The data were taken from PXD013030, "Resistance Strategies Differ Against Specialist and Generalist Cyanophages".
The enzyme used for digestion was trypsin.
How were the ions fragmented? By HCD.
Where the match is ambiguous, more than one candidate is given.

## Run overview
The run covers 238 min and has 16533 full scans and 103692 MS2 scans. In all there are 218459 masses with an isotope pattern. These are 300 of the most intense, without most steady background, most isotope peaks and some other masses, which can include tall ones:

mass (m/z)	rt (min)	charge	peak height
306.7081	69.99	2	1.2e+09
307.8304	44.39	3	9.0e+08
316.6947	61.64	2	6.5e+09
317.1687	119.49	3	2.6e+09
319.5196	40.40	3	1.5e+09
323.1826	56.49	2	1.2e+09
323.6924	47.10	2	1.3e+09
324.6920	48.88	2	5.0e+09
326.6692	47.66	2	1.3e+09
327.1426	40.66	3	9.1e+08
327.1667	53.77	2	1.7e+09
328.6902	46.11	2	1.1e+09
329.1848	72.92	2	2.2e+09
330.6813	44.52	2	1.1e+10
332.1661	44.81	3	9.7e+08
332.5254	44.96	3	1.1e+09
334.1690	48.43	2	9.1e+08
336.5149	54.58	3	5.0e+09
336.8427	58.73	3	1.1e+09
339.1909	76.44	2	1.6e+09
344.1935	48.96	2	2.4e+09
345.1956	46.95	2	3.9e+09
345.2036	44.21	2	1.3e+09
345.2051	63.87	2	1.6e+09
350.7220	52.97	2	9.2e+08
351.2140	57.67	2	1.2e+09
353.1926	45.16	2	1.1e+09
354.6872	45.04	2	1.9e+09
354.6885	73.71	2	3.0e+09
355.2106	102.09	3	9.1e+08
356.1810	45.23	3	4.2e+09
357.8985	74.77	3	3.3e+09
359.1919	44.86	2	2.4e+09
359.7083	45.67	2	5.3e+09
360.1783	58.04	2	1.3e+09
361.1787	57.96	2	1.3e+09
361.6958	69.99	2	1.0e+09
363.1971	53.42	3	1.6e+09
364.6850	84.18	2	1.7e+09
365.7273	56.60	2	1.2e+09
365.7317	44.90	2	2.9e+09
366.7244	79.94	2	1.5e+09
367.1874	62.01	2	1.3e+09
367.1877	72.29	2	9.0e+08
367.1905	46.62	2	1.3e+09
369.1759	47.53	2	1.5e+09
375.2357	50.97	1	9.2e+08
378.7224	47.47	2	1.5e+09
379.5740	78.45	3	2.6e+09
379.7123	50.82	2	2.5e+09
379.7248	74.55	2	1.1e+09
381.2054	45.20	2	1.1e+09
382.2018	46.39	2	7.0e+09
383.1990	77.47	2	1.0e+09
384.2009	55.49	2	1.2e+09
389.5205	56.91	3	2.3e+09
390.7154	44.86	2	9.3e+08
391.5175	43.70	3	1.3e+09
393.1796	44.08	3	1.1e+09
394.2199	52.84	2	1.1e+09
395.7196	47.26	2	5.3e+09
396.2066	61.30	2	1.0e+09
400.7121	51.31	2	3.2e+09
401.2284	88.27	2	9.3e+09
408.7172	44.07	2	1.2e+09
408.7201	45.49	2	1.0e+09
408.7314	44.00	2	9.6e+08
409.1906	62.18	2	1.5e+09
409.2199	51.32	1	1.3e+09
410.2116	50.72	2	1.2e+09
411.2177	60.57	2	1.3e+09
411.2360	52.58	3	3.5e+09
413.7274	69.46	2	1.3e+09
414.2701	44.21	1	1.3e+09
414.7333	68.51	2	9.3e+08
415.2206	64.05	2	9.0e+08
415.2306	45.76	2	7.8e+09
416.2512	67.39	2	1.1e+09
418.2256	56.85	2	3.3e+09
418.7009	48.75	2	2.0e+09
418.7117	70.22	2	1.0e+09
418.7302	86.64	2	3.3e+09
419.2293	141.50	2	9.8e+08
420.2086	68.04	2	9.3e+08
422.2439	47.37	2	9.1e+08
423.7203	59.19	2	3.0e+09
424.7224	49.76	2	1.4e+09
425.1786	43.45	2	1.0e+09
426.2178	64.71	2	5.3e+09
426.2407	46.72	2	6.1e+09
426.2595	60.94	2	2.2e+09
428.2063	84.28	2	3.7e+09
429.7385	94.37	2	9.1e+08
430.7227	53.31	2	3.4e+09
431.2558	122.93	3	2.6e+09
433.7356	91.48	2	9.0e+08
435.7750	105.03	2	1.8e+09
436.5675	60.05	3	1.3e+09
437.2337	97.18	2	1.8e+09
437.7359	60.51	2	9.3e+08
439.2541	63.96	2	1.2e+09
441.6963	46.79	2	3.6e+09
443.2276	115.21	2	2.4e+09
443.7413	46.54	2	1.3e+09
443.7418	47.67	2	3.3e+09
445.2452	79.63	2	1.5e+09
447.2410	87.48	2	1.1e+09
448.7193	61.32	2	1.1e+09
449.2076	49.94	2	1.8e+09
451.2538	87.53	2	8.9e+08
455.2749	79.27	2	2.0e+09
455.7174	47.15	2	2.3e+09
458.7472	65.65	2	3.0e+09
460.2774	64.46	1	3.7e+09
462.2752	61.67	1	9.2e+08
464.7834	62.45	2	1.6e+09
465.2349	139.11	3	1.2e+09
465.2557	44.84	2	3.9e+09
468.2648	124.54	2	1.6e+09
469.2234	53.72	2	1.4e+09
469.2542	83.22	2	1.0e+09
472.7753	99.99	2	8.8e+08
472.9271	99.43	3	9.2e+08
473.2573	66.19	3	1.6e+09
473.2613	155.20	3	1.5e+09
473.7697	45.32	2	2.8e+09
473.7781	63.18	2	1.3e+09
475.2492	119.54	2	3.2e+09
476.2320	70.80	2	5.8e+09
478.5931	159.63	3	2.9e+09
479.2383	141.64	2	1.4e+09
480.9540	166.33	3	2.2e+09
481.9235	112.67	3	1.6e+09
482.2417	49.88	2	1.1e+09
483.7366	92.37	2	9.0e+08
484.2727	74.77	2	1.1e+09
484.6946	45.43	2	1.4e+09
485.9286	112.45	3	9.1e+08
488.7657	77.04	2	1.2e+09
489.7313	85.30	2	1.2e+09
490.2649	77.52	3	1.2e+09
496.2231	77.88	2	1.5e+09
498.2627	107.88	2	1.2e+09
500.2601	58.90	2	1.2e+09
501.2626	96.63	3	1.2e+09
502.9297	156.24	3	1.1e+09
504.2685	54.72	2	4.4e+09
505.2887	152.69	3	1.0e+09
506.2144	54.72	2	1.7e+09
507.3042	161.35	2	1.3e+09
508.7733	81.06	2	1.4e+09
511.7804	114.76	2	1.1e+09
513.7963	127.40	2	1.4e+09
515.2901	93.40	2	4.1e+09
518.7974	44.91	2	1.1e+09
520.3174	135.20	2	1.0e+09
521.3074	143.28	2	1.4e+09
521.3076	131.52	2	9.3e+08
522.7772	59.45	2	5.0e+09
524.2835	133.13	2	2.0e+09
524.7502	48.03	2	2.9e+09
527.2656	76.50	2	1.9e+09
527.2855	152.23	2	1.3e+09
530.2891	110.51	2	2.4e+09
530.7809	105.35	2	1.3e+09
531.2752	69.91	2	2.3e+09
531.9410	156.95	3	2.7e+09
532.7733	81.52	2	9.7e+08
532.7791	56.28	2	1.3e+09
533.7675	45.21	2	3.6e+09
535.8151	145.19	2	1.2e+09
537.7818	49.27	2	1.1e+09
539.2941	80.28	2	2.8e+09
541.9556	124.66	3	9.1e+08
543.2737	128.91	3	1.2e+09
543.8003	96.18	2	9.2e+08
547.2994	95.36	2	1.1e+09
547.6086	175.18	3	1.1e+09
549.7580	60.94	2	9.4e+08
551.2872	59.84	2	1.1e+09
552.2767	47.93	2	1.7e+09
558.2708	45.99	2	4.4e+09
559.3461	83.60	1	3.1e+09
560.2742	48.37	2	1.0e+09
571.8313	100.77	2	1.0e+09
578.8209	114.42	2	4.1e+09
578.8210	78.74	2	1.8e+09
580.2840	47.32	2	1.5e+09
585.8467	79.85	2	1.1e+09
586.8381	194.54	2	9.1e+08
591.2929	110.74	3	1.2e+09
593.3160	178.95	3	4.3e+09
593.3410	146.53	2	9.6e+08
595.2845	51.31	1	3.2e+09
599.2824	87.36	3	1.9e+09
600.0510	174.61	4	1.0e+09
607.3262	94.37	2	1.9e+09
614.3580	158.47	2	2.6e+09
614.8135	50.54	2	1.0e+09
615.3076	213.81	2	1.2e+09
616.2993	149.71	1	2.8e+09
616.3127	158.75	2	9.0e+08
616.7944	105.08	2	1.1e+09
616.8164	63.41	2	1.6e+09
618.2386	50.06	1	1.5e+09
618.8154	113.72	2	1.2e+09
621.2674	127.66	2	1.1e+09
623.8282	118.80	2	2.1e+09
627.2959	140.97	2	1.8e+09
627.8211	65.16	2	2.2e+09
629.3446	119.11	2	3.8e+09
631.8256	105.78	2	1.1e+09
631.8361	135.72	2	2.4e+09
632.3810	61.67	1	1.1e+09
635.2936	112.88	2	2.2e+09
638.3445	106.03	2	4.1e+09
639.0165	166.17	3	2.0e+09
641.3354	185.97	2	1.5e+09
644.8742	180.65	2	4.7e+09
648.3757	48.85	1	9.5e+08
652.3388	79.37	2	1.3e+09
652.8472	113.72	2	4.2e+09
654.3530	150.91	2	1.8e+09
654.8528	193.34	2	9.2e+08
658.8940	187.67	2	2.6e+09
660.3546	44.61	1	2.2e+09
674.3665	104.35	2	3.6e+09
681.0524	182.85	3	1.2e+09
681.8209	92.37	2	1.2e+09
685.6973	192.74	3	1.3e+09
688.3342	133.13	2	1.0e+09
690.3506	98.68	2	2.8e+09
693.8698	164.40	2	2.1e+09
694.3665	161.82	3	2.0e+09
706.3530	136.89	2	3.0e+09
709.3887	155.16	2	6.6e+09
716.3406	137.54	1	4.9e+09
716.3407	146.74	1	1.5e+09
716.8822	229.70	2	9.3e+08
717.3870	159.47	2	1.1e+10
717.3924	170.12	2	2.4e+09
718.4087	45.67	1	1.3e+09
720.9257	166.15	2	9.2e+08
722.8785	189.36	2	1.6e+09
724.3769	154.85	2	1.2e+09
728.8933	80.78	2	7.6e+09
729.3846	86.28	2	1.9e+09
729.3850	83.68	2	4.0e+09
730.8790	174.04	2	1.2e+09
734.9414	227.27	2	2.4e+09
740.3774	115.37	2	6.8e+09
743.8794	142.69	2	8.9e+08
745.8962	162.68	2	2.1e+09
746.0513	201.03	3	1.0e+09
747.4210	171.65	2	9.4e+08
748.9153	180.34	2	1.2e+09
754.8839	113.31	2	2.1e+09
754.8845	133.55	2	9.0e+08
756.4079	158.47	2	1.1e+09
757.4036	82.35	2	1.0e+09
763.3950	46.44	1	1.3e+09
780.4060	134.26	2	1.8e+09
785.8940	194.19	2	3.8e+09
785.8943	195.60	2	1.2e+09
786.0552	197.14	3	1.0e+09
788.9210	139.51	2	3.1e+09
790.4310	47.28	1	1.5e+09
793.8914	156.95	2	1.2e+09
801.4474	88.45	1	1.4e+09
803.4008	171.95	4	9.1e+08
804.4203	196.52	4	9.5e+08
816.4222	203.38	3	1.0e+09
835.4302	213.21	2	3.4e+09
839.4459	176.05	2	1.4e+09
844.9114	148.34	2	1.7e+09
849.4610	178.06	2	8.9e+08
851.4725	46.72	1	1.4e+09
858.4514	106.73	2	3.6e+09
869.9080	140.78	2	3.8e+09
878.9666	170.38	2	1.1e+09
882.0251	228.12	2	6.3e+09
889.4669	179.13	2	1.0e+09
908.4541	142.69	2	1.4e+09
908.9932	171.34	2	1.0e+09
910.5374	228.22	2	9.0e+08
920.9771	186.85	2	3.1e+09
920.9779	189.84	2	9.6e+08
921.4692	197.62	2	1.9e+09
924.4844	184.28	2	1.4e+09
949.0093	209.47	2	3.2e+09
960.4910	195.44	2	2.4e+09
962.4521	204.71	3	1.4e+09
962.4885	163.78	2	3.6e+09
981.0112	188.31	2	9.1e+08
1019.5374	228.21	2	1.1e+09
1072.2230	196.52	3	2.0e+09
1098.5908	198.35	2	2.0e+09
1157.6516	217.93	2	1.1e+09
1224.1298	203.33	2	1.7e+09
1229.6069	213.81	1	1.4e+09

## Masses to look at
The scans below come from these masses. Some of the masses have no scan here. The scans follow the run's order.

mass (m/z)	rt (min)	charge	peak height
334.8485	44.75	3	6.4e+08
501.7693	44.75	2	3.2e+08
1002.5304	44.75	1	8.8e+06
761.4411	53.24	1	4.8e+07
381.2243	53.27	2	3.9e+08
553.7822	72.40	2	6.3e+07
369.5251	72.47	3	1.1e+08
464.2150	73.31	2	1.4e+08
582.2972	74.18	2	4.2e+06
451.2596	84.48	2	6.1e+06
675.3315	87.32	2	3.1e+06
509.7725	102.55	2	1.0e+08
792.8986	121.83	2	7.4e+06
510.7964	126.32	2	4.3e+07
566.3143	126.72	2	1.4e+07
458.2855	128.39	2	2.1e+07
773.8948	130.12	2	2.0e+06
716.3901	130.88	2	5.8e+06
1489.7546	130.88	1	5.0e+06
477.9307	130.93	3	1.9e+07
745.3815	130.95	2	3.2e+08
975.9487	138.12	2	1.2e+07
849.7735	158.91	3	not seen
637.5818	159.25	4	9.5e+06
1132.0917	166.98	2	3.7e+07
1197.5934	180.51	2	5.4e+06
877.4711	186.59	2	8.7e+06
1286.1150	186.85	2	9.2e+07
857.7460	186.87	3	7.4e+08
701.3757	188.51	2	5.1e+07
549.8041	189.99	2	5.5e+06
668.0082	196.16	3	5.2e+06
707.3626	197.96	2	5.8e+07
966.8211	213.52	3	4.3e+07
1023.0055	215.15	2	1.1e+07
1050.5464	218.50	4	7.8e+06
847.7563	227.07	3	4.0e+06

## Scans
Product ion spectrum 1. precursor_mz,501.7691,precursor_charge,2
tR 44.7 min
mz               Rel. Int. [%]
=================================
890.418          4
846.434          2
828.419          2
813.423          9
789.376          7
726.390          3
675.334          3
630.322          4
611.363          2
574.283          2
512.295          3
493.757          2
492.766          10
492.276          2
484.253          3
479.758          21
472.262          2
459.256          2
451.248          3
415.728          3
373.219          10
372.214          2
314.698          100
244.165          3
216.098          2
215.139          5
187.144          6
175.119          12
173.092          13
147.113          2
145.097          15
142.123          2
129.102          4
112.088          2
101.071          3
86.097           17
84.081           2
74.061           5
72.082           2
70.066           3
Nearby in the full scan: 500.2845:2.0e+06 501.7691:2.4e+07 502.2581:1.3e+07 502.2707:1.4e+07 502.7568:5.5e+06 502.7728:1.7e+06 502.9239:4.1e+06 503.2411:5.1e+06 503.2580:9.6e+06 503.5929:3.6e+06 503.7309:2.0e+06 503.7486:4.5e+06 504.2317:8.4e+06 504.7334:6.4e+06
Top hit: TASDVRPTR (almost certain, 99%)
Peak labels: 314.698 is y(5)++, 145.097 is a(2), 173.092 is b(2), 175.119 is y(1), 373.219 is y(3), 492.766 is parent-H2O++, 813.423 is y(7)-NH3, 74.061 is a(1), 630.322 is b(6), 726.390 is y(6)-NH3, 451.248 is y(8)++, 70.066 is P immonium, 415.728 is y(7)++, 512.295 is y(4)-NH3, 611.363 is y(5)-NH3, 828.419 is b(8), 112.088 is R-NH3 immonium, 372.214 is y(6)++, 72.082 is V immonium

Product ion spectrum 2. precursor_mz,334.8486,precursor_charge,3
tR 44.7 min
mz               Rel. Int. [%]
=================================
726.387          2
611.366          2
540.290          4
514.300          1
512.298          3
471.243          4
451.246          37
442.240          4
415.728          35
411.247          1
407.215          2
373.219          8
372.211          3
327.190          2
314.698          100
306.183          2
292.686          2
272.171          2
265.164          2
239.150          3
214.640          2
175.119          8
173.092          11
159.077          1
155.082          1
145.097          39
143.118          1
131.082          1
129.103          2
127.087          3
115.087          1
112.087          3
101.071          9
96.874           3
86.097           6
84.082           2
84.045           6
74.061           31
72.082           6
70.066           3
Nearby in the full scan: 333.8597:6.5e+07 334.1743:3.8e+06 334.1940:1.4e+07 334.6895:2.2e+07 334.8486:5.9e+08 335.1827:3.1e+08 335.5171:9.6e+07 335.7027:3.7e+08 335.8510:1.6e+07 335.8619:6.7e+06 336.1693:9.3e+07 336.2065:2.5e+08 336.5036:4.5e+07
The same neutral mass as scan 1, in a different charge state and at about the same time. The peaks in common include scan 1's b(2), y(1), y(3), y(5)++, y(6)++, y(7)++ and y(8)++.
Top hit: TASDVRPTR (almost certain, 99%)
Peak labels: 314.698 is y(5)++, 145.097 is a(2), 451.246 is y(8)++, 415.728 is y(7)++, 74.061 is a(1), 173.092 is b(2), 373.219 is y(3), 175.119 is y(1), 72.082 is V immonium, 442.240 is y(8)-H2O++, 112.087 is R-NH3 immonium, 70.066 is P immonium, 372.211 is y(6)++, 512.298 is y(4)-NH3, 611.366 is y(5)-NH3, 306.183 is y(5)-NH3++, 265.164 is y(4)++, 726.387 is y(6)-NH3, 407.215 is y(7)-NH3++, 159.077 is internal AS, 155.082 is b(2)-H2O, 131.082 is internal AS-CO

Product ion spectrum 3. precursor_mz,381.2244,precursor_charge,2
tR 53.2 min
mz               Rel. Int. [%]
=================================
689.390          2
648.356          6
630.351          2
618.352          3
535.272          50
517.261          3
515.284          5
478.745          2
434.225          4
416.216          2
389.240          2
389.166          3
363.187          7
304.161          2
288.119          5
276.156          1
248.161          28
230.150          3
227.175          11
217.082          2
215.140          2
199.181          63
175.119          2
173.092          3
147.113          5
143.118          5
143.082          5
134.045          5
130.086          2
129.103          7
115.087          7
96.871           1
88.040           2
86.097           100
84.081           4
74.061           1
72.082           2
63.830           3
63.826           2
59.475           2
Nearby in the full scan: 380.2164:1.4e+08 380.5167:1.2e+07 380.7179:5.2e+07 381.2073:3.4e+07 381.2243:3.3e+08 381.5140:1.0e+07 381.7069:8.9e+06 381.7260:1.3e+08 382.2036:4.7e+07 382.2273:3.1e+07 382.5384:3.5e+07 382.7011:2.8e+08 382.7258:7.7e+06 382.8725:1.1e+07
Top hit: LITADTK (almost certain, 99%)
Peak labels: 86.097 is L/I immonium, 199.181 is a(2), 535.272 is y(5), 248.161 is y(2), 227.175 is b(2), 129.103 is y(1)-H2O, 363.187 is y(3), 648.356 is y(6), 147.113 is y(1), 288.119 is internal TAD, 434.225 is y(4), 84.081 is K-NH3 immonium, 389.166 is internal TADT, 230.150 is y(2)-H2O, 173.092 is internal TA, 517.261 is y(5)-H2O, 630.351 is y(6)-H2O, 130.086 is y(1)-NH3, 215.140 is internal IT, 88.040 is D immonium, 217.082 is internal DT, 416.216 is y(4)-H2O, 74.061 is T immonium

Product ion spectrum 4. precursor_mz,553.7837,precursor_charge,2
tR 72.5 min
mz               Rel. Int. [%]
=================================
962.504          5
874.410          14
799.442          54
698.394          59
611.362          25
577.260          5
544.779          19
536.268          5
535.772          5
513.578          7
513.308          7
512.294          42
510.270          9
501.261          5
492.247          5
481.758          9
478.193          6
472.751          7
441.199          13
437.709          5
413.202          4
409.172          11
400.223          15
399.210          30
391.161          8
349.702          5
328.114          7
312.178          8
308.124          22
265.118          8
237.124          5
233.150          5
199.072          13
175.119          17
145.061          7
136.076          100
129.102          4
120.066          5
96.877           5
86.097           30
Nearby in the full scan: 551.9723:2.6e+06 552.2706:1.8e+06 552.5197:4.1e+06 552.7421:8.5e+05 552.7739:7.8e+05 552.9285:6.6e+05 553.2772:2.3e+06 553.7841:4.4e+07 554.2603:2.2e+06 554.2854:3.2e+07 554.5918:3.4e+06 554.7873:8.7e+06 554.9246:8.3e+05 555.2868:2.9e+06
Top hit: SGYTSVISHR (almost certain, 99%)
Peak labels: 136.076 is Y immonium, 698.394 is y(6), 799.442 is y(7), 512.294 is y(4), 399.210 is y(3), 86.097 is L/I immonium, 611.362 is y(5), 308.124 is b(3), 544.779 is parent-H2O++, 175.119 is y(1), 400.223 is y(7)++, 409.172 is b(4), 510.270 is y(9)++, 481.758 is y(8)++, 265.118 is internal YT, 312.178 is y(2), 391.161 is b(4)-H2O, 145.061 is b(2), 472.751 is y(8)-H2O++, 478.193 is b(5)-H2O, 349.702 is y(6)++, 962.504 is y(8), 237.124 is internal YT-CO, 577.260 is b(6)-H2O, 501.261 is y(9)-H2O++

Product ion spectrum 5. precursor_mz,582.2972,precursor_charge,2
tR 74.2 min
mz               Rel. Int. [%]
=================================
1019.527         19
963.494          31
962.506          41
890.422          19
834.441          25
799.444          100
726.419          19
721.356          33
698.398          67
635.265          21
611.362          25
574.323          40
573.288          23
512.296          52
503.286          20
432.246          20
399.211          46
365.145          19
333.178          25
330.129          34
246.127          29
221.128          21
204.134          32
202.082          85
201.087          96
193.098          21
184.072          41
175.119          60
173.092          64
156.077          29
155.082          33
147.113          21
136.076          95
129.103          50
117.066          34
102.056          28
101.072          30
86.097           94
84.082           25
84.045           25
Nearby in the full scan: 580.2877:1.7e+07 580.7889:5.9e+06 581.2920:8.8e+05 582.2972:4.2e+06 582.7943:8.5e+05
Against scan 4, the neutral mass is about 57.03 Da heavier. Shared peaks include scan 4's y(1), y(3), y(4), y(5), y(6), y(7) and y(8). Moved by the same mass: scan 4's b(2) to 202.082, b(3) to 365.145.
Top hit: (+57.02)-SGYTSVISHR (highly likely, 90%)
Peak labels: 799.444 is y(7), 136.076 is Y immonium, 86.097 is L/I immonium, 202.082 is b(2), 698.398 is y(6), 175.119 is y(1), 512.296 is y(4), 399.211 is y(3), 184.072 is b(2)-H2O, 962.506 is y(8), 117.066 is a(1), 611.362 is y(5), 573.288 is parent-H2O++, 365.145 is b(3), 1019.527 is y(9)

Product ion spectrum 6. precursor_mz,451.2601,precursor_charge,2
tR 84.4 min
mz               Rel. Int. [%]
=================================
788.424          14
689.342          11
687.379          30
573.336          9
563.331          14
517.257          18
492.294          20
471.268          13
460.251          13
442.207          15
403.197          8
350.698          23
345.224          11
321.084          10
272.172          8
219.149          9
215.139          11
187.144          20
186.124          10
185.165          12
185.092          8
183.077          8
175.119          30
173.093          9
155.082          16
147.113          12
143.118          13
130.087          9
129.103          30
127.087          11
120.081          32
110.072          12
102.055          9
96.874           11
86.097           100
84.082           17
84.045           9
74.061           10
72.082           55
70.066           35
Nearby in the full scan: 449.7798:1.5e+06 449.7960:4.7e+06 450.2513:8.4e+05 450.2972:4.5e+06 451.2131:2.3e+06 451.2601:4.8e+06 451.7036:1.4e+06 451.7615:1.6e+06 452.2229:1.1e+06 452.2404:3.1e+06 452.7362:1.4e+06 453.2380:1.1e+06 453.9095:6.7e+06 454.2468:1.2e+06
Top hit: LTNLDAVR (almost certain, 99%)
Peak labels: 86.097 is L/I immonium, 72.082 is V immonium, 175.119 is y(1), 687.379 is y(6), 187.144 is a(2), 788.424 is y(7), 460.251 is y(4), 345.224 is y(3), 215.139 is b(2), 74.061 is T immonium, 573.336 is y(5)

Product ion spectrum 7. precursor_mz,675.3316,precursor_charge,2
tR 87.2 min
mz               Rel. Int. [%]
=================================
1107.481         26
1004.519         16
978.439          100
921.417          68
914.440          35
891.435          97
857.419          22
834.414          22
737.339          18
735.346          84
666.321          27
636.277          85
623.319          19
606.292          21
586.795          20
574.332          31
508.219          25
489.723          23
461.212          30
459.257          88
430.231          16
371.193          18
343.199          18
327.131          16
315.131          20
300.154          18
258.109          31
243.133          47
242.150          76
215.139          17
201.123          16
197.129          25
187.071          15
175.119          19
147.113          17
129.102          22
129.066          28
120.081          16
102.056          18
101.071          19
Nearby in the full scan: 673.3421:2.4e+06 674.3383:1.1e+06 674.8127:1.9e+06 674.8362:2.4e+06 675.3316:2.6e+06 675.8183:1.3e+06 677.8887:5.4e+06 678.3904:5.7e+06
Top hit: AGESLGVVGASGC(+57.02)GK selected as M+1 (almost certain, 99%)
Peak labels: 891.435 is y(10), 636.277 is y(7), 735.346 is y(8), 258.109 is b(3), 129.066 is b(2), 666.321 is parent-NH3++, 508.219 is y(5), 834.414 is y(9), 129.102 is y(1)-H2O, 101.071 is a(2), 102.056 is E immonium, 147.113 is y(1), 327.131 is b(4)-H2O, 1004.519 is y(11)

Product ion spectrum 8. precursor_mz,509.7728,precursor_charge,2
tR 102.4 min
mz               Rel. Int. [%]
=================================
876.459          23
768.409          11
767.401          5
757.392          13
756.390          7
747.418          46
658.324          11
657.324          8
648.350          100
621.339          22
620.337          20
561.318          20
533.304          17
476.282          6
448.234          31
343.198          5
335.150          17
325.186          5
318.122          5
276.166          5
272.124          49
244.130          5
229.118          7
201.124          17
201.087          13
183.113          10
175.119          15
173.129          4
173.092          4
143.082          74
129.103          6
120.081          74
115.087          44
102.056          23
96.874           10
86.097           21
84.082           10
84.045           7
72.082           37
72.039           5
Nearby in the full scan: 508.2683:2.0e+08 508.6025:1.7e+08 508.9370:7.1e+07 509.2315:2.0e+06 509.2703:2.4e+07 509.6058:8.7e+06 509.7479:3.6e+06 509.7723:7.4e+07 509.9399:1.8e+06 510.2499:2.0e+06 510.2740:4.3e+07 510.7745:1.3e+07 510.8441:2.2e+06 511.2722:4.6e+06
Top hit: AAEVSLIC(+57.02)R (almost certain, 99%)
Peak labels: 648.350 is y(5), 143.082 is b(2), 272.124 is b(3), 747.418 is y(6), 115.087 is a(2), 72.082 is V immonium, 448.234 is y(3), 876.459 is y(7), 102.056 is E immonium, 86.097 is L/I immonium, 561.318 is y(4), 201.124 is internal SL, 335.150 is y(2), 175.119 is y(1), 201.087 is internal AE, 183.113 is internal SL-H2O, 84.045 is E-H2O immonium, 229.118 is internal EV, 318.122 is y(2)-NH3, 244.130 is a(3), 173.092 is internal AE-CO, 173.129 is internal SL-CO
Likely also present: KVNEGEVFSGSITR (3+), giving 276.166 is y(2), 476.282 is y(4), 533.304 is y(5), 620.337 is y(6), 657.324 is b(6), 756.390 is b(7), 767.401 is y(7)

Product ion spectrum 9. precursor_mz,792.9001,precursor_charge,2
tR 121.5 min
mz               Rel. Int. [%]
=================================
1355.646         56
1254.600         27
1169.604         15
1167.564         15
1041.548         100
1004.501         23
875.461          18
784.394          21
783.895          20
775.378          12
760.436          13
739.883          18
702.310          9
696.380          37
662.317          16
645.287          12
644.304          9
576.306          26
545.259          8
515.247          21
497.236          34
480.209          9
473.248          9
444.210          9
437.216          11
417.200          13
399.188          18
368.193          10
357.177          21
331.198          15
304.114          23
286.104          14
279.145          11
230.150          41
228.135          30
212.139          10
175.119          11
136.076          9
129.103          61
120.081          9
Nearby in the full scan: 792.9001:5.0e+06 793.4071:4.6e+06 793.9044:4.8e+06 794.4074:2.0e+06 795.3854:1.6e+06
Top hit: TKTSYEDAINSLSR (almost certain, 99%)
Peak labels: 1355.646 is y(12), 230.150 is b(2), 1254.600 is y(11), 576.306 is y(5), 1004.501 is y(9), 784.394 is parent-H2O++ isotope, 783.895 is parent-H2O++, 875.461 is y(8), 1167.564 is y(10), 331.198 is b(3), 760.436 is y(7), 175.119 is y(1), 212.139 is b(2)-H2O, 136.076 is Y immonium
Likely also present: SDTIQPFTPGGAPAAR (2+), giving 304.114 is b(3), 417.200 is b(4), 545.259 is b(5), 696.380 is y(8), 1041.548 is y(11), 1169.604 is y(12)

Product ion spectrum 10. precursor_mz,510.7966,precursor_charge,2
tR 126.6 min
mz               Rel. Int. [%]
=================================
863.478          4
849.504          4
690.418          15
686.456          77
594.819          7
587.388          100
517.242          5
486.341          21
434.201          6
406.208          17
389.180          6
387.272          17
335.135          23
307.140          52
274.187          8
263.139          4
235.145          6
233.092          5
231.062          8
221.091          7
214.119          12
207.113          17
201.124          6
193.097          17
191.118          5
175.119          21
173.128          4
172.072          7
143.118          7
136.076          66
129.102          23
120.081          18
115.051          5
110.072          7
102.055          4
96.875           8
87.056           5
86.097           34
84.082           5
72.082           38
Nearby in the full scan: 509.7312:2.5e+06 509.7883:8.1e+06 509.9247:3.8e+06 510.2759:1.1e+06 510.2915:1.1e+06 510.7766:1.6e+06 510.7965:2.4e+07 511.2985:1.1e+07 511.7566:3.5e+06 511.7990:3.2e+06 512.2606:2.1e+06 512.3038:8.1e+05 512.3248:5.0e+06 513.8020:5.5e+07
Top hit: GGGYVTVLVR (almost certain, 99%)
Peak labels: 587.388 is y(5), 686.456 is y(6), 136.076 is Y immonium, 307.140 is a(4), 72.082 is V immonium, 86.097 is L/I immonium, 335.135 is b(4), 486.341 is y(4), 175.119 is y(1), 387.272 is y(3), 406.208 is a(5), 193.097 is internal GY-CO, 274.187 is y(2), 172.072 is b(3), 221.091 is internal GY, 235.145 is internal YV-CO, 434.201 is b(5), 201.124 is internal VT, 87.056 is a(2), 517.242 is b(6)-H2O, 115.051 is b(2), 173.128 is internal VT-CO, 263.139 is internal YV

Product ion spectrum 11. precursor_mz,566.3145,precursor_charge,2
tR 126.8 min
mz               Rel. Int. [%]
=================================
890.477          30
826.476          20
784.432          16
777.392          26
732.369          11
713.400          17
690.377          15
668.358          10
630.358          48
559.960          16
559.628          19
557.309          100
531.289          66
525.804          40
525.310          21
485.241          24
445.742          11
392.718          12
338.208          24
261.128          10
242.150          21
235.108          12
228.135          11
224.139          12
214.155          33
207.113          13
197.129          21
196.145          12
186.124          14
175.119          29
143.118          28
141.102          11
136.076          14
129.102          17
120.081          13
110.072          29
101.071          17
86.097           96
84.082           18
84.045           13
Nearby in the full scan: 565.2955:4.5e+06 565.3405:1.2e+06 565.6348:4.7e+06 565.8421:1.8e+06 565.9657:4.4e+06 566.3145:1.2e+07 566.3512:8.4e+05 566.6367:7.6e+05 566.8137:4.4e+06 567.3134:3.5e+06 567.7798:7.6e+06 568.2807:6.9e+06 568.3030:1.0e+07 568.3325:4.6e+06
Top hit: QLLM(+15.99)VGGIER (almost certain, 99%)
Peak labels: 557.309 is parent-H2O++, 86.097 is L/I immonium, 531.289 is y(5), 630.358 is y(6), 214.155 is a(2), 890.477 is y(8), 175.119 is y(1), 777.392 is y(7), 338.208 is b(3)-NH3, 485.241 is b(4)-NH3, 242.150 is b(2), 826.476 is y(8)-CH4SO, 101.071 is a(1), 84.045 is E-H2O immonium, 224.139 is b(2)-H2O, 445.742 is y(8)++, 228.135 is internal GGI, 261.128 is internal LM(+15.99)

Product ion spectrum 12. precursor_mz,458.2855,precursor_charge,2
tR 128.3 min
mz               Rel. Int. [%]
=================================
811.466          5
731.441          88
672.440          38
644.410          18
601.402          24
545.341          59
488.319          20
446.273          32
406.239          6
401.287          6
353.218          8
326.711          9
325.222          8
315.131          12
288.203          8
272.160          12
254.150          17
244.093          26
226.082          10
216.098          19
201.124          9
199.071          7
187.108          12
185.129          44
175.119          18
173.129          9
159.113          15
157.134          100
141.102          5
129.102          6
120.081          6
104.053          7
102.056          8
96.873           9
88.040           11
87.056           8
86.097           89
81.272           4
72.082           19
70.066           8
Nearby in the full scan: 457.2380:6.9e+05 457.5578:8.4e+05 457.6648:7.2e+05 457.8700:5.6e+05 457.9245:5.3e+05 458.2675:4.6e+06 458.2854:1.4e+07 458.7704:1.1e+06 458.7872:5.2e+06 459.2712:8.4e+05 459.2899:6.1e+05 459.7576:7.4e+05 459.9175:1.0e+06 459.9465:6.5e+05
Top hit: ALSVVSALR (highly likely, 95%)
Peak labels: 157.134 is a(2), 86.097 is L/I immonium, 731.441 is y(7), 545.341 is y(5), 185.129 is b(2), 446.273 is y(4), 72.082 is V immonium, 175.119 is y(1), 644.410 is y(6), 254.150 is b(3)-H2O, 159.113 is internal SV-CO, 187.108 is internal SV, 272.160 is b(3), 173.129 is internal LS-CO, 201.124 is internal LS, 288.203 is y(2), 353.218 is b(4)-H2O
Likely also present: NEALSLLR (2+), giving 244.093 is b(2), 315.131 is b(3), 401.287 is y(3), 488.319 is y(4), 601.402 is y(5), 672.440 is y(6)

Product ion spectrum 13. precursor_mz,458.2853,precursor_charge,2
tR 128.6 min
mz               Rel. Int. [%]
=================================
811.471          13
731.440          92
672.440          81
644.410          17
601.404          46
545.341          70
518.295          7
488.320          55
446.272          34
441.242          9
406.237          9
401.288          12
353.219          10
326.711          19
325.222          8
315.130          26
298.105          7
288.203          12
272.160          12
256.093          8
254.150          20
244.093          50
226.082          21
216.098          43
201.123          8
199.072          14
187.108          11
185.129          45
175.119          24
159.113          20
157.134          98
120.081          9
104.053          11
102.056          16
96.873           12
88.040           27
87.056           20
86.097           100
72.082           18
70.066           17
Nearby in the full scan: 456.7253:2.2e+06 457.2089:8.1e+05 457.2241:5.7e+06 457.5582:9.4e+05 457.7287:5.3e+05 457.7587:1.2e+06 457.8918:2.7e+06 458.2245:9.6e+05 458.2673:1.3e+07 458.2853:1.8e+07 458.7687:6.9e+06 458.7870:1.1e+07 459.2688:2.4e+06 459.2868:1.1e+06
Same precursor as scan 12 and at about the same time. Recurring here: scan 12's b(2), b(3), y(1), y(2), y(4), y(5), y(6) and y(7).
Top hit: ALSVVSALR (highly likely, 95%)
Peak labels: 86.097 is L/I immonium, 157.134 is a(2), 731.440 is y(7), 545.341 is y(5), 185.129 is b(2), 446.272 is y(4), 175.119 is y(1), 254.150 is b(3)-H2O, 159.113 is internal SV-CO, 72.082 is V immonium, 644.410 is y(6), 288.203 is y(2), 272.160 is b(3), 187.108 is internal SV, 353.219 is b(4)-H2O, 201.123 is internal LS
Likely also present: NEALSLLR (2+), giving 244.093 is b(2), 315.130 is b(3), 401.288 is y(3), 488.320 is y(4), 601.404 is y(5), 672.440 is y(6)

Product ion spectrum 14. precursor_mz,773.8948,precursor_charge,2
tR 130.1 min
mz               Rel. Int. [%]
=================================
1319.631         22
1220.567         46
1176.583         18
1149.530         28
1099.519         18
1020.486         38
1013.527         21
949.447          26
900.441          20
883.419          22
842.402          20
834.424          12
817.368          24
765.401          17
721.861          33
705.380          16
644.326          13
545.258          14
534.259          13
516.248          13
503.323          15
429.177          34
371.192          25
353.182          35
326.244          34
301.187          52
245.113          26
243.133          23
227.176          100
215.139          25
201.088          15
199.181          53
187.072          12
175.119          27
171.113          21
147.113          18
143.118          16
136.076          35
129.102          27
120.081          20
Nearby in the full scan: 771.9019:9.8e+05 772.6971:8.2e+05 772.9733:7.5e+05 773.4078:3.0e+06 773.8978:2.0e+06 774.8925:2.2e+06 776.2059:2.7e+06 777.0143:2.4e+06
Top hit: unknown

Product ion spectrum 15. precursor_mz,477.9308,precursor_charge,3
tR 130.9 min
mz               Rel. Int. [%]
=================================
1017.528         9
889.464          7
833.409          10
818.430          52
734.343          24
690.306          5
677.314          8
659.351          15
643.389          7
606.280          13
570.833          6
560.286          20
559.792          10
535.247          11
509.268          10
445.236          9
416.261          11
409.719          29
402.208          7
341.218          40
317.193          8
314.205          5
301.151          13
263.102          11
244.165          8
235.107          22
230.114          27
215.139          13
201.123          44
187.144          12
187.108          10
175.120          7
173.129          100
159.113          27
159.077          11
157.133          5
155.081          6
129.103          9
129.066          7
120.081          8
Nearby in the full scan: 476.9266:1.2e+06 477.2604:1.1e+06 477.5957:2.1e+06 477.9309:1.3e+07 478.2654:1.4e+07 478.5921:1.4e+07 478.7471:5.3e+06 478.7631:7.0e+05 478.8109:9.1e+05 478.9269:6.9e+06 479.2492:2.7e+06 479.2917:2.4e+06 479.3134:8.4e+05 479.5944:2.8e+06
Top hit: SLLTGAAPGWHPPK (almost certain, 99%)
Peak labels: 173.129 is a(2), 818.430 is y(7), 201.123 is b(2), 341.218 is y(3), 409.719 is y(7)++, 230.114 is internal TGA, 215.139 is internal LT, 301.151 is internal TGAA, 187.144 is internal LT-CO, 159.077 is internal TG, 559.792 is y(11)++, 509.268 is y(10)++, 1017.528 is y(10), 445.236 is y(8)++, 129.103 is y(1)-H2O, 244.165 is y(2), 129.066 is internal GA, 889.464 is y(8), 155.081 is internal PG, 314.205 is b(3)

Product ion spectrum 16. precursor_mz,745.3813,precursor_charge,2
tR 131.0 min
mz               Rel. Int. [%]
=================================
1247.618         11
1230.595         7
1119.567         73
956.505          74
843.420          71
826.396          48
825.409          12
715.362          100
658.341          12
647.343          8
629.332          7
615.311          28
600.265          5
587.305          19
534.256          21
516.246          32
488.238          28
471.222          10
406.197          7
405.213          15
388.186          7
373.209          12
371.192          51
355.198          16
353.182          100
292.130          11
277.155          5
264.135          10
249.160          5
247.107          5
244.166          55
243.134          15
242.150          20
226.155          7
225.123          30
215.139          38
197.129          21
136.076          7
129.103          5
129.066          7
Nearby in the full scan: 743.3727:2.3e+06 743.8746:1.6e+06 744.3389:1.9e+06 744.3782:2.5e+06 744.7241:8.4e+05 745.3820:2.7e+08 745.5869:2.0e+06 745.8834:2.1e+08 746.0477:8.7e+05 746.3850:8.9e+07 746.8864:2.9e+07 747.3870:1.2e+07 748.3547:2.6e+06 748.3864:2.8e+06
Top hit: ELQYLQGAVDEPK (almost certain, 99%)
Peak labels: 353.182 is b(3)-H2O, 715.362 is y(7), 956.505 is y(9), 1119.567 is y(10), 843.420 is y(8), 244.166 is y(2), 371.192 is b(3), 826.396 is y(8)-NH3, 215.139 is a(2), 516.246 is b(4)-H2O, 225.123 is b(2)-H2O, 488.238 is y(4), 615.311 is y(11)-H2O++, 534.256 is b(4), 242.150 is internal LQ, 587.305 is y(5), 355.198 is y(3)-H2O, 405.213 is internal LQY, 243.134 is b(2), 373.209 is y(3), 825.409 is y(8)-H2O, 658.341 is y(6), 292.130 is internal QY, 1247.618 is y(11), 264.135 is internal QY-CO, 647.343 is b(5), 1230.595 is y(11)-NH3, 629.332 is b(5)-H2O, 226.155 is y(2)-H2O, 136.076 is Y immonium, 129.066 is internal GA, 277.155 is internal YL, 129.103 is y(1)-H2O, 249.160 is internal YL-CO

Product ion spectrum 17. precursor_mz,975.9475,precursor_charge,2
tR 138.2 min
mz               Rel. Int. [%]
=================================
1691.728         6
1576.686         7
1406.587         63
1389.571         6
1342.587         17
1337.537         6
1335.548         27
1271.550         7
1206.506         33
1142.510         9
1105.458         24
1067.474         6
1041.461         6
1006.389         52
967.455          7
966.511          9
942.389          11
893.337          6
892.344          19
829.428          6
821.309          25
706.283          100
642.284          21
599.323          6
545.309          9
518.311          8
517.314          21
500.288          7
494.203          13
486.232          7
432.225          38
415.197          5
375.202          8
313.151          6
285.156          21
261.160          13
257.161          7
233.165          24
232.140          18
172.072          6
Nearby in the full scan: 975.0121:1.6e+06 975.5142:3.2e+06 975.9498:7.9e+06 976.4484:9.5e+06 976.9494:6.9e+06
Top hit: FINGIAETVNADPDM(+15.99)DGR (almost certain, 99%)
Peak labels: 706.283 is y(6), 1406.587 is y(13), 1006.389 is y(9), 432.225 is b(4), 1206.506 is y(11), 1335.548 is y(12), 821.309 is y(7), 233.165 is a(2), 1105.458 is y(10), 517.314 is a(5), 285.156 is internal ING, 642.284 is y(6)-CH4SO, 892.344 is y(8), 232.140 is y(2), 1342.587 is y(13)-CH4SO, 261.160 is b(2), 494.203 is y(4), 942.389 is y(9)-CH4SO, 545.309 is b(5), 1142.510 is y(11)-CH4SO, 375.202 is b(3), 1271.550 is y(12)-CH4SO, 1576.686 is y(15), 172.072 is internal NG, 599.323 is b(6)-NH3, 1041.461 is y(10)-CH4SO, 1389.571 is y(13)-NH3, 415.197 is b(4)-NH3

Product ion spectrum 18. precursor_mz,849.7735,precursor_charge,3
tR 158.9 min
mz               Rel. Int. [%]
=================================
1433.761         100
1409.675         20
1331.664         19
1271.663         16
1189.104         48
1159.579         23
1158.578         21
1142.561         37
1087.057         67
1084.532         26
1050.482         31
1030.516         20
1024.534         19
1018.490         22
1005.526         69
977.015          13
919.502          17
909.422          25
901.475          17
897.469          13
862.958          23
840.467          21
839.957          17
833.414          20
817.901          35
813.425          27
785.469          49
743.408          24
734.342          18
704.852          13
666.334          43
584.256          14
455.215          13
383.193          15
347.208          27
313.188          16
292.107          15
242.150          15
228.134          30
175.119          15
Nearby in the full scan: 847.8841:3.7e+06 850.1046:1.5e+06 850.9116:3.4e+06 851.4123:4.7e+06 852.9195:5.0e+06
Top hit: AVGFYGDLVNINAYHQPGVEAGKK (highly likely, 90%)
Peak labels: 1005.526 is y(19)++, 1087.057 is y(20)++, 1189.104 is y(22)++, 817.901 is b(15)++, 228.134 is b(3), 813.425 is y(15)++, 862.958 is y(16)++, 919.502 is y(17)++, 383.193 is internal PGVE, 977.015 is y(18)++
Likely also present: QLALLQESAPLTEQR (2+), giving 175.119 is y(1), 242.150 is b(2), 313.188 is b(3), 743.408 is y(6), 901.475 is y(8), 1030.516 is y(9), 1158.578 is y(10), 1271.663 is y(11)

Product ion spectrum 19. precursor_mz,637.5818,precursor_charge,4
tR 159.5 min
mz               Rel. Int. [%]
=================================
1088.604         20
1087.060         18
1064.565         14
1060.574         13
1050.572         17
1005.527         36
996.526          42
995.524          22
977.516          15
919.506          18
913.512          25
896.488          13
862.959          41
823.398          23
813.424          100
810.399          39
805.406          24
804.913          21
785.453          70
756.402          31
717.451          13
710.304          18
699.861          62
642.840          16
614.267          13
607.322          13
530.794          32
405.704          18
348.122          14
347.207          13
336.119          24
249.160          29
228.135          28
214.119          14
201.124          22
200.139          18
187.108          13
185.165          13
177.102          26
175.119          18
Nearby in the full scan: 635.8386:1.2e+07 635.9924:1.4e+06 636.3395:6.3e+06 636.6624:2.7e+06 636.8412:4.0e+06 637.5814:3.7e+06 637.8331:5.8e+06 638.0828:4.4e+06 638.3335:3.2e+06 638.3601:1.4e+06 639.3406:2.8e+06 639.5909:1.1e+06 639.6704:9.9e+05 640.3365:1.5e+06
Same neutral mass as scan 18, in a different charge state. Recurring here: scan 18's b(3), y(15)++, y(16)++, y(17)++, y(19)++ and y(20)++.
Top hit: AVGFYGDLVNINAYHQPGVEAGKK (almost certain, 99%)
Peak labels: 813.424 is y(15)++, 785.453 is y(8), 699.861 is y(13)++, 996.526 is y(19)-H2O++, 862.959 is y(16)++, 1005.527 is y(19)++, 756.402 is y(14)++, 228.135 is b(3), 913.512 is y(9), 336.119 is internal YGD, 823.398 is b(8), 804.913 is y(15)-NH3++, 200.139 is a(3), 919.506 is y(17)++, 1087.060 is y(20)++, 1050.572 is y(10), 642.840 is y(12)++, 214.119 is internal VN, 896.488 is y(9)-NH3, 607.322 is y(11)++

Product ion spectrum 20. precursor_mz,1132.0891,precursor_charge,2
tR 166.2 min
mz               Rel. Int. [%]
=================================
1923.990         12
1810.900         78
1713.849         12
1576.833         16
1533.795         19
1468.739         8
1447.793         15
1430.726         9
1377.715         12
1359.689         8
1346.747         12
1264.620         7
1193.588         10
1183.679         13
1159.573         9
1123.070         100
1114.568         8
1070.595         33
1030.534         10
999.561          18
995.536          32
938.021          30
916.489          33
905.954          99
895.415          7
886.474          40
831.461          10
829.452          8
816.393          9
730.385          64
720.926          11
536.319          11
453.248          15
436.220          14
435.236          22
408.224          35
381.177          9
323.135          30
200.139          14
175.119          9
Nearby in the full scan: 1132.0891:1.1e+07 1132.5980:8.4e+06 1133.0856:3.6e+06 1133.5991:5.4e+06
Top hit: unknown

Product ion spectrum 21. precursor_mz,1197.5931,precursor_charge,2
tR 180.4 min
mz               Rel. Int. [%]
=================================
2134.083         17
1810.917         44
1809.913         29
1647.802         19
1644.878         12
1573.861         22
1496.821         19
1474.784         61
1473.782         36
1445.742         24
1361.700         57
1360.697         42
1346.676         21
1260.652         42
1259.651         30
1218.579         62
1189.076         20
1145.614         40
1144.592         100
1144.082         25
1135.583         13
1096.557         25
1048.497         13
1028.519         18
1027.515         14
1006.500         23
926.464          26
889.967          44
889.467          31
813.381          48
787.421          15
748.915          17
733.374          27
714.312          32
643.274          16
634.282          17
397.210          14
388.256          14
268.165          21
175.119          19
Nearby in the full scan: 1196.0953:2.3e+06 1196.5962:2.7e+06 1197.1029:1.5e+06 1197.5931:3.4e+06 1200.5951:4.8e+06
Top hit: SDFGNIISDVKPDGTLITAC(+57.02)DR (highly likely, 90%)
Peak labels: 1218.579 is y(11), 1096.557 is y(20)++, 1445.742 is y(13), 1006.500 is y(9), 1346.676 is y(12), 1189.076 is parent-NH3++, 175.119 is y(1), 1647.802 is y(15), 634.282 is b(6), 1048.497 is b(10)

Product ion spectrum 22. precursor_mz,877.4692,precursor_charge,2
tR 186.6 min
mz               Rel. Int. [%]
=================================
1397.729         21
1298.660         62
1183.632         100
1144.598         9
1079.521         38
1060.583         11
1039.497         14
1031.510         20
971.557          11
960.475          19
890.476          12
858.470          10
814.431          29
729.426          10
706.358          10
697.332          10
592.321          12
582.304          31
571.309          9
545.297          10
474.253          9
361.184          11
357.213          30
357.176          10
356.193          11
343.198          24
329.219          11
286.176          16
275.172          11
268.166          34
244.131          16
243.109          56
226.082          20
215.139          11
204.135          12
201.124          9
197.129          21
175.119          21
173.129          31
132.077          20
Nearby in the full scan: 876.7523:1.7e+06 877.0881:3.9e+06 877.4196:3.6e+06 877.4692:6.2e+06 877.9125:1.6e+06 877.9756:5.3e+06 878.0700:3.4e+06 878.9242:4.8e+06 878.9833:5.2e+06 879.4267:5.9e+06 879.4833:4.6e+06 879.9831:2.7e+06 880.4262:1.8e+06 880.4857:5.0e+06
Top hit: ITAAVDPDLELAAIADR (almost certain, 99%)
Peak labels: 1183.632 is y(11), 1298.660 is y(12), 268.166 is b(3)-H2O, 357.213 is b(4), 343.198 is internal TAAV, 175.119 is y(1), 1397.729 is y(13), 197.129 is b(2)-H2O, 244.131 is internal TAA, 286.176 is b(3), 592.321 is y(11)++, 971.557 is y(9), 215.139 is b(2), 329.219 is a(4), 361.184 is y(3), 357.176 is internal AAVD, 858.470 is y(8), 729.426 is y(7), 571.309 is b(6)

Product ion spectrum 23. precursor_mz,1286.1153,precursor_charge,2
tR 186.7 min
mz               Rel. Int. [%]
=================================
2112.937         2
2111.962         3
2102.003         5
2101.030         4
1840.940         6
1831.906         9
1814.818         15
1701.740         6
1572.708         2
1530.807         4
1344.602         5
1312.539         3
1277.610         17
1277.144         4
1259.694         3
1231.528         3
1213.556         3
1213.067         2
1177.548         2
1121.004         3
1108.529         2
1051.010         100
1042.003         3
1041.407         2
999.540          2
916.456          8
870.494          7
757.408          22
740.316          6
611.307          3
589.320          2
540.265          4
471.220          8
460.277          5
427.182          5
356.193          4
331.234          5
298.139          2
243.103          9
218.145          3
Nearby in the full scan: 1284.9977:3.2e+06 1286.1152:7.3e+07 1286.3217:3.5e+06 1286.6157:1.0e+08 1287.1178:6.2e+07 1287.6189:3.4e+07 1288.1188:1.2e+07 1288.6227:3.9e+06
Top hit: NQIDPGDGEDRDLFELPAEELAK (almost certain, 99%)
Peak labels: 1051.010 is y(19)++, 757.408 is y(7), 1277.610 is parent-NH3++, 1814.818 is b(16), 1831.906 is y(16), 471.220 is b(4), 916.456 is y(16)++, 870.494 is y(8), 740.316 is b(7), 1701.740 is b(15), 427.182 is internal PAEE, 331.234 is y(3), 460.277 is y(4), 356.193 is b(3), 2101.030 is y(19), 540.265 is internal PAEEL, 1530.807 is y(13), 1312.539 is b(12), 1042.003 is y(19)-H2O++, 1121.004 is b(20)++, 611.307 is internal PAEELA, 1259.694 is y(11), 2111.962 is b(19), 1108.529 is y(20)++, 1177.548 is b(21)++, 589.320 is y(5), 298.139 is internal PAE, 1041.407 is b(10), 1213.067 is b(22)++, 1572.708 is b(14), 999.540 is y(9)

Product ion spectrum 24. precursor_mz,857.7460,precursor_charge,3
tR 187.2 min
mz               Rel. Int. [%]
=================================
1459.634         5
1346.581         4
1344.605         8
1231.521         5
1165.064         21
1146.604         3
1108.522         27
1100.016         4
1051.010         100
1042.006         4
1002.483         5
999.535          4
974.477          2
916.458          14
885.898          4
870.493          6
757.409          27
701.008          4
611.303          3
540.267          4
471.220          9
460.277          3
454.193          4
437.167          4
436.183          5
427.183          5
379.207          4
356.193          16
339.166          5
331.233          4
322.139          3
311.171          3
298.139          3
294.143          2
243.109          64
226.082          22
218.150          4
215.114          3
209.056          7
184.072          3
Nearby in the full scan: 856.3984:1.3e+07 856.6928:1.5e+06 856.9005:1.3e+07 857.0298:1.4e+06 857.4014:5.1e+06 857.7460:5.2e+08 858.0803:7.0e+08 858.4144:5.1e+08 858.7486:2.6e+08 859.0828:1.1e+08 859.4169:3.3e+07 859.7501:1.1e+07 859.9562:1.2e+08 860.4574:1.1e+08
Same neutral mass as scan 23, at another charge. Shared peaks include that scan's y(3), y(4), y(7), y(8), y(9), y(16)++, y(19)++ and y(20)++.
Top hit: NQIDPGDGEDRDLFELPAEELAK (almost certain, 99%)
Peak labels: 1051.010 is y(19)++, 243.109 is b(2), 1108.522 is y(20)++, 757.409 is y(7), 226.082 is b(2)-NH3, 1165.064 is y(21)++, 356.193 is b(3), 916.458 is y(16)++, 471.220 is b(4), 870.493 is y(8), 427.183 is internal PAEE, 339.166 is b(3)-NH3, 1002.483 is y(18)++, 454.193 is b(4)-NH3, 379.207 is y(7)++, 1100.016 is y(20)-NH3++, 218.150 is y(2), 999.535 is y(9), 1042.006 is y(19)-H2O++, 540.267 is internal PAEEL, 331.233 is y(3), 460.277 is y(4), 1146.604 is y(10), 298.139 is internal PAE, 215.114 is a(2), 611.303 is internal PAEELA

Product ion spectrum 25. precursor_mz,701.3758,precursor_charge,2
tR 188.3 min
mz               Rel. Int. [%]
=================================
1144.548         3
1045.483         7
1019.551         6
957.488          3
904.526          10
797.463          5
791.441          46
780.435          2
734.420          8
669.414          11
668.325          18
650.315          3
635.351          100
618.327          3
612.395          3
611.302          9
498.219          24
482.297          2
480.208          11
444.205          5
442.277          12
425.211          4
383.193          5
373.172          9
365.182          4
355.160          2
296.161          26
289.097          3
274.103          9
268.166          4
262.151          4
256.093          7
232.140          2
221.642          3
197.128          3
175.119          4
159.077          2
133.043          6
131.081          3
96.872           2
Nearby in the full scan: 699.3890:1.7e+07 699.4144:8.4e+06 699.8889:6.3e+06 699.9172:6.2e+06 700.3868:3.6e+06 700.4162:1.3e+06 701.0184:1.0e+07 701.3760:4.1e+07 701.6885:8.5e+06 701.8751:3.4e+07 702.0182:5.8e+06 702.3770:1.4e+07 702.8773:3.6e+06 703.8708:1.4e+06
Top hit: (-17.03)-QIASDLGVPLYSR (almost certain, 99%)
Peak labels: 635.351 is y(5), 791.441 is y(7), 296.161 is b(3), 498.219 is b(5), 668.325 is b(7), 480.208 is b(5)-H2O, 904.526 is y(8), 373.172 is internal SDLG, 611.302 is b(6), 274.103 is internal ASD, 734.420 is y(6), 256.093 is internal ASD-H2O, 1019.551 is y(9), 383.193 is b(4), 268.166 is a(3), 262.151 is y(2), 365.182 is b(4)-H2O, 175.119 is y(1), 425.211 is y(3), 650.315 is b(7)-H2O, 131.081 is internal AS-CO, 618.327 is y(5)-NH3, 197.128 is a(2), 159.077 is internal AS

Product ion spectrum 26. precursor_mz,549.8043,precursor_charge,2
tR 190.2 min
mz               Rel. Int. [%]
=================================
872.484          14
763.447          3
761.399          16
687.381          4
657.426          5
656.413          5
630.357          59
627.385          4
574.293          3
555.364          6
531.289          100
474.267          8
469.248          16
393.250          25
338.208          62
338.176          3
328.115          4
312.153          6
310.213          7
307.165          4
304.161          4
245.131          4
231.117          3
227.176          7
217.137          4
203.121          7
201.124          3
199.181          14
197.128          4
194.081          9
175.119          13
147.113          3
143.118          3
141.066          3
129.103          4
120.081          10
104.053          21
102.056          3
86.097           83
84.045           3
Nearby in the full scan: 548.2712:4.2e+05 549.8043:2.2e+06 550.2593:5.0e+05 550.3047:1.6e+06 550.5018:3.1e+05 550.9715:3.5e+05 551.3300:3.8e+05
Relative to scan 11, this peptide measures about 33.02 Da lighter. The peaks in common include that scan's y(1), y(5) and y(6).
Top hit: (-17.03)-QLLMVGGIER (almost certain, 99%)
Peak labels: 531.289 is y(5), 86.097 is L/I immonium, 338.208 is b(3), 630.357 is y(6), 104.053 is M immonium, 469.248 is b(4), 761.399 is y(7), 199.181 is internal LL-CO, 175.119 is y(1), 474.267 is y(4), 203.121 is internal MV-CO, 310.213 is a(3), 227.176 is internal LL, 217.137 is internal LM-CO, 304.161 is y(2), 245.131 is internal LM, 197.128 is a(2), 84.045 is a(1), 102.056 is E immonium, 231.117 is internal MV

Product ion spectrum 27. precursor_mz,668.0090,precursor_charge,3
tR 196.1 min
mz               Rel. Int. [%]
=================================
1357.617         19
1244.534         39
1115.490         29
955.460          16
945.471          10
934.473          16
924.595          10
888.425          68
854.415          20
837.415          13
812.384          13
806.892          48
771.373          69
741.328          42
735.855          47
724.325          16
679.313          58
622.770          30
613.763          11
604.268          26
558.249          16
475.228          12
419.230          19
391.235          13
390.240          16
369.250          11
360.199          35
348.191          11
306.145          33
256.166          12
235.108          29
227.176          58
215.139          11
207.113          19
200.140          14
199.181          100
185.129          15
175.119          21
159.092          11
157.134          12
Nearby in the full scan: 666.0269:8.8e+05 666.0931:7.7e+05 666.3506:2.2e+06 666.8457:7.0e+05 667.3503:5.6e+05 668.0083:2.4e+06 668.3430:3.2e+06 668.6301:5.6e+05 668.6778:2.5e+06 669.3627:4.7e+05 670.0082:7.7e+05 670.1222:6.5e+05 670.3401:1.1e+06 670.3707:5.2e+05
Top hit: LLYAALLEC(+57.02)TLHEDGQR (almost certain, 99%)
Peak labels: 199.181 is a(2), 771.373 is y(13)++, 888.425 is y(15)++, 679.313 is y(11)++, 227.176 is b(2), 806.892 is y(14)++, 735.855 is y(12)++, 741.328 is y(6), 1244.534 is y(10), 360.199 is y(3), 306.145 is internal YAA, 622.770 is y(10)++, 1115.490 is y(9), 235.108 is internal YA, 604.268 is y(5), 175.119 is y(1), 854.415 is y(7), 207.113 is internal YA-CO, 419.230 is internal LYAA, 1357.617 is y(11), 955.460 is y(8), 558.249 is y(9)++, 390.240 is b(3), 185.129 is internal AL, 256.166 is internal AAL, 475.228 is y(4), 157.134 is internal AL-CO, 613.763 is y(10)-H2O++, 369.250 is internal AALL, 348.191 is internal LYA, 215.139 is internal TL

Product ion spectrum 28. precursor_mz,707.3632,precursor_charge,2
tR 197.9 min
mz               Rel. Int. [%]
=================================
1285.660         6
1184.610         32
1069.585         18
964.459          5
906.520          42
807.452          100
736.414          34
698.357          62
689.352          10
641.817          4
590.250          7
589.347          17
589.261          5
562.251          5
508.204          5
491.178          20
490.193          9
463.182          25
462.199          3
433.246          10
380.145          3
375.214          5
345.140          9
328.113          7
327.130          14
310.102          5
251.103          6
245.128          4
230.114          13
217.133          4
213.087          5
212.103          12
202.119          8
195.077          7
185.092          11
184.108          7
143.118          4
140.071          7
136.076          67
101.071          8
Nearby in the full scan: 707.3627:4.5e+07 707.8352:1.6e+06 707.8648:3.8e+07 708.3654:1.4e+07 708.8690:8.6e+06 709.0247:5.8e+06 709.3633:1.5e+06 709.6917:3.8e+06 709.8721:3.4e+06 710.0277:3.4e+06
Top hit: QTDYVAFRPFGI (almost certain, 99%)
Peak labels: 807.452 is y(7), 136.076 is Y immonium, 698.357 is parent-H2O++, 906.520 is y(8), 736.414 is y(6), 1184.610 is y(10), 491.178 is b(4)-NH3, 1069.585 is y(9), 589.347 is y(5), 327.130 is b(3)-H2O, 230.114 is b(2), 212.103 is b(2)-H2O, 433.246 is y(4), 490.193 is b(4)-H2O, 345.140 is b(3), 101.071 is a(1), 202.119 is a(2), 328.113 is b(3)-NH3, 590.250 is b(5)-NH3, 1285.660 is y(11), 213.087 is b(2)-NH3, 508.204 is b(4), 589.261 is b(5)-H2O, 964.459 is b(8)-NH3, 375.214 is internal AFR, 245.128 is internal PF, 641.817 is b(11)++, 217.133 is internal PF-CO, 380.145 is internal TDY

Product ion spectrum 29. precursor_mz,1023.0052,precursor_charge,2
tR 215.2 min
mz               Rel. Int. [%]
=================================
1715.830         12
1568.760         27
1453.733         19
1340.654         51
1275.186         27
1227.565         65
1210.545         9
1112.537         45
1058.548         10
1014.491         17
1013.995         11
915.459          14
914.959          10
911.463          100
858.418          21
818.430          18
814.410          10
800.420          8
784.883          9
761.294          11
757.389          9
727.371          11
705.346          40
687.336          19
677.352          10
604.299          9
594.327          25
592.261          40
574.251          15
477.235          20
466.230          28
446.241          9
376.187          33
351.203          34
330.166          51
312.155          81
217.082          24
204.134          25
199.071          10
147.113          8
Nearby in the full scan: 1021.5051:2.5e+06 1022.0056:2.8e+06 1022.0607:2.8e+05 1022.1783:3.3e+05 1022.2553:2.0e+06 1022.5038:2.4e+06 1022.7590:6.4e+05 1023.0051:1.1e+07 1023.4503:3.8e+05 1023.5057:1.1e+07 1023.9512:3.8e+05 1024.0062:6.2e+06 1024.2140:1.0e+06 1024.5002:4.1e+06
Top hit: DTLFDLLDSNPGYKDFGK (highly likely, 90%)
Peak labels: 911.463 is y(8), 312.155 is b(3)-H2O, 1227.565 is y(11), 330.166 is b(3), 1340.654 is y(12), 1112.537 is y(10), 705.346 is b(6), 592.261 is b(5), 351.203 is y(3), 376.187 is internal LFD, 466.230 is y(4), 1568.760 is y(14), 594.327 is y(5), 204.134 is y(2), 217.082 is b(2), 858.418 is y(15)++, 477.235 is b(4), 1453.733 is y(13), 687.336 is b(6)-H2O, 818.430 is b(7), 1014.491 is parent-NH3++, 574.251 is b(5)-H2O, 915.459 is y(16)++ isotope, 1715.830 is y(15), 727.371 is y(13)++, 1013.995 is parent-H2O++, 914.959 is y(16)++, 814.410 is y(7), 199.071 is b(2)-H2O, 677.352 is a(6), 1210.545 is y(11)-NH3, 446.241 is internal PGYK, 784.883 is y(14)++, 757.389 is y(6), 147.113 is y(1), 800.420 is b(7)-H2O

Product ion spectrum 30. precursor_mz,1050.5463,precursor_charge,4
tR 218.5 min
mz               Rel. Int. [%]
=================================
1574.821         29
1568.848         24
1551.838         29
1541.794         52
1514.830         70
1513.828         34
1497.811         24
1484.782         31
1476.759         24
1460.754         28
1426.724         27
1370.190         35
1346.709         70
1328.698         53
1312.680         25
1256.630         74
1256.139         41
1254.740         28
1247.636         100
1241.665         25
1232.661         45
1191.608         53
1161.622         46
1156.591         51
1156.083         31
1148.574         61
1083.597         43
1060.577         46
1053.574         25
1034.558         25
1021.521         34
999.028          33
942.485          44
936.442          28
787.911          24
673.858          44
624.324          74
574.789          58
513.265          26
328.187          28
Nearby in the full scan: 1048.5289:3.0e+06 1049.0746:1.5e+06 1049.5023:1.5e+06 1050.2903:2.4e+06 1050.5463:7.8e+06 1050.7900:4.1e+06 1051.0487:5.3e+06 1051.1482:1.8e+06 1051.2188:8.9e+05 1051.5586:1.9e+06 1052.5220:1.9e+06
Top hit: VINELDGHAQAVVIDIEADQAIAEQAGVSGTPTVQLFHNK selected as M+1 (highly likely, 90%)
Peak labels: 1247.636 is b(12), 1256.630 is y(24)++ isotope, 624.324 is b(12)++, 1346.709 is b(13), 1148.574 is b(11), 574.789 is b(11)++, 1328.698 is y(12), 1191.608 is y(23)++, 1156.591 is y(22)++ isotope, 942.485 is y(18)++, 673.858 is b(13)++, 1083.597 is y(9), 1256.139 is y(24)++, 1370.190 is y(26)++, 999.028 is y(19)++, 1156.083 is y(22)++, 1484.782 is y(14), 1574.821 is b(15), 328.187 is internal VID, 1426.724 is y(27)++, 1312.680 is y(25)++, 1241.665 is y(11), 787.911 is b(15)++

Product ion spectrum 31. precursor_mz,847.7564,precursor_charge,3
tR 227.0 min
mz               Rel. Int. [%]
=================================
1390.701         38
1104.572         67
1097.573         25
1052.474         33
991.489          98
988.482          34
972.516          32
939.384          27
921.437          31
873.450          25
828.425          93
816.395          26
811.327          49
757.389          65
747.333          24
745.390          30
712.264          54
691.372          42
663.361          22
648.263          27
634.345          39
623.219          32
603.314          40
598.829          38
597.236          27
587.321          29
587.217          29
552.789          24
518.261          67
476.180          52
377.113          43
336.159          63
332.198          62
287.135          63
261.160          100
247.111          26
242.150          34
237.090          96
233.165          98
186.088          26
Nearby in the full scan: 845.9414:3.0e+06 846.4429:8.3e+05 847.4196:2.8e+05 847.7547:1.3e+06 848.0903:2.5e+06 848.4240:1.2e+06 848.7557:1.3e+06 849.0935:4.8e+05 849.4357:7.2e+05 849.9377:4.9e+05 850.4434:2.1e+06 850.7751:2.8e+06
Top hit: FLAADPAAAYITGQVLQVDGGM(+15.99)VM(+15.99)A (highly likely, 90%)
Peak labels: 261.160 is b(2), 233.165 is a(2), 991.489 is b(10), 237.090 is y(2), 828.425 is b(9), 518.261 is b(5), 1104.572 is b(11), 757.389 is b(8), 287.135 is internal TGQ, 336.159 is y(3), 332.198 is b(3), 712.264 is y(7), 811.327 is y(8), 377.113 is internal DGGM(+15.99), 1390.701 is b(14), 242.150 is internal LQ, 988.482 is y(10)-CH4SO, 1052.474 is y(10), 587.321 is internal PAAAYI, 939.384 is y(9), 597.236 is y(6), 648.263 is y(7)-CH4SO, 247.111 is internal M(+15.99)V, 186.088 is internal GQ, 747.333 is y(8)-CH4SO

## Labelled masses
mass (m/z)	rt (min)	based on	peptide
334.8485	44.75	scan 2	TASDVRPTR
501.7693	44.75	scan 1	TASDVRPTR
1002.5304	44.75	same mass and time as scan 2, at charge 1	TASDVRPTR
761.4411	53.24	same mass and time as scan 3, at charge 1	LITADTK
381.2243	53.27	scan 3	LITADTK
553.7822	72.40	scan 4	SGYTSVISHR
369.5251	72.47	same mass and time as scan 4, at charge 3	SGYTSVISHR
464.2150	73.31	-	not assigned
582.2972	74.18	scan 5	(+57.02)-SGYTSVISHR
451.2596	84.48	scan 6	LTNLDAVR
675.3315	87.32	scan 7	AGESLGVVGASGC(+57.02)GK selected as M+1
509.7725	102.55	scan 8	AAEVSLIC(+57.02)R
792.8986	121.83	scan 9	TKTSYEDAINSLSR
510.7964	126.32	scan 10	GGGYVTVLVR
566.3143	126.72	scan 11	QLLM(+15.99)VGGIER
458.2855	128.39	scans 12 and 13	ALSVVSALR
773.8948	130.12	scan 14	not assigned
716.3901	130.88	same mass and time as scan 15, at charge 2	SLLTGAAPGWHPPK
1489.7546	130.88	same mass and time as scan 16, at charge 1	ELQYLQGAVDEPK
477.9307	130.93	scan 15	SLLTGAAPGWHPPK
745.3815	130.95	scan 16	ELQYLQGAVDEPK
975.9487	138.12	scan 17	FINGIAETVNADPDM(+15.99)DGR
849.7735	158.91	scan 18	AVGFYGDLVNINAYHQPGVEAGKK
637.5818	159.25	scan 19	AVGFYGDLVNINAYHQPGVEAGKK
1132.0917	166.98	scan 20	not assigned
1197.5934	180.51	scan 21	SDFGNIISDVKPDGTLITAC(+57.02)DR
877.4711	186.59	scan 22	ITAAVDPDLELAAIADR
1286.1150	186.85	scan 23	NQIDPGDGEDRDLFELPAEELAK
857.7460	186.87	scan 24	NQIDPGDGEDRDLFELPAEELAK
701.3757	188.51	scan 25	(-17.03)-QIASDLGVPLYSR
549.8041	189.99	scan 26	(-17.03)-QLLMVGGIER
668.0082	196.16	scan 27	LLYAALLEC(+57.02)TLHEDGQR
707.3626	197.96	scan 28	QTDYVAFRPFGI
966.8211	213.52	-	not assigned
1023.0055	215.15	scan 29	DTLFDLLDSNPGYKDFGK
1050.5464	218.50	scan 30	VINELDGHAQAVVIDIEADQAIAEQAGVSGTPTVQLFHNK selected as M+1
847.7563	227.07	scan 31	FLAADPAAAYITGQVLQVDGGM(+15.99)VM(+15.99)A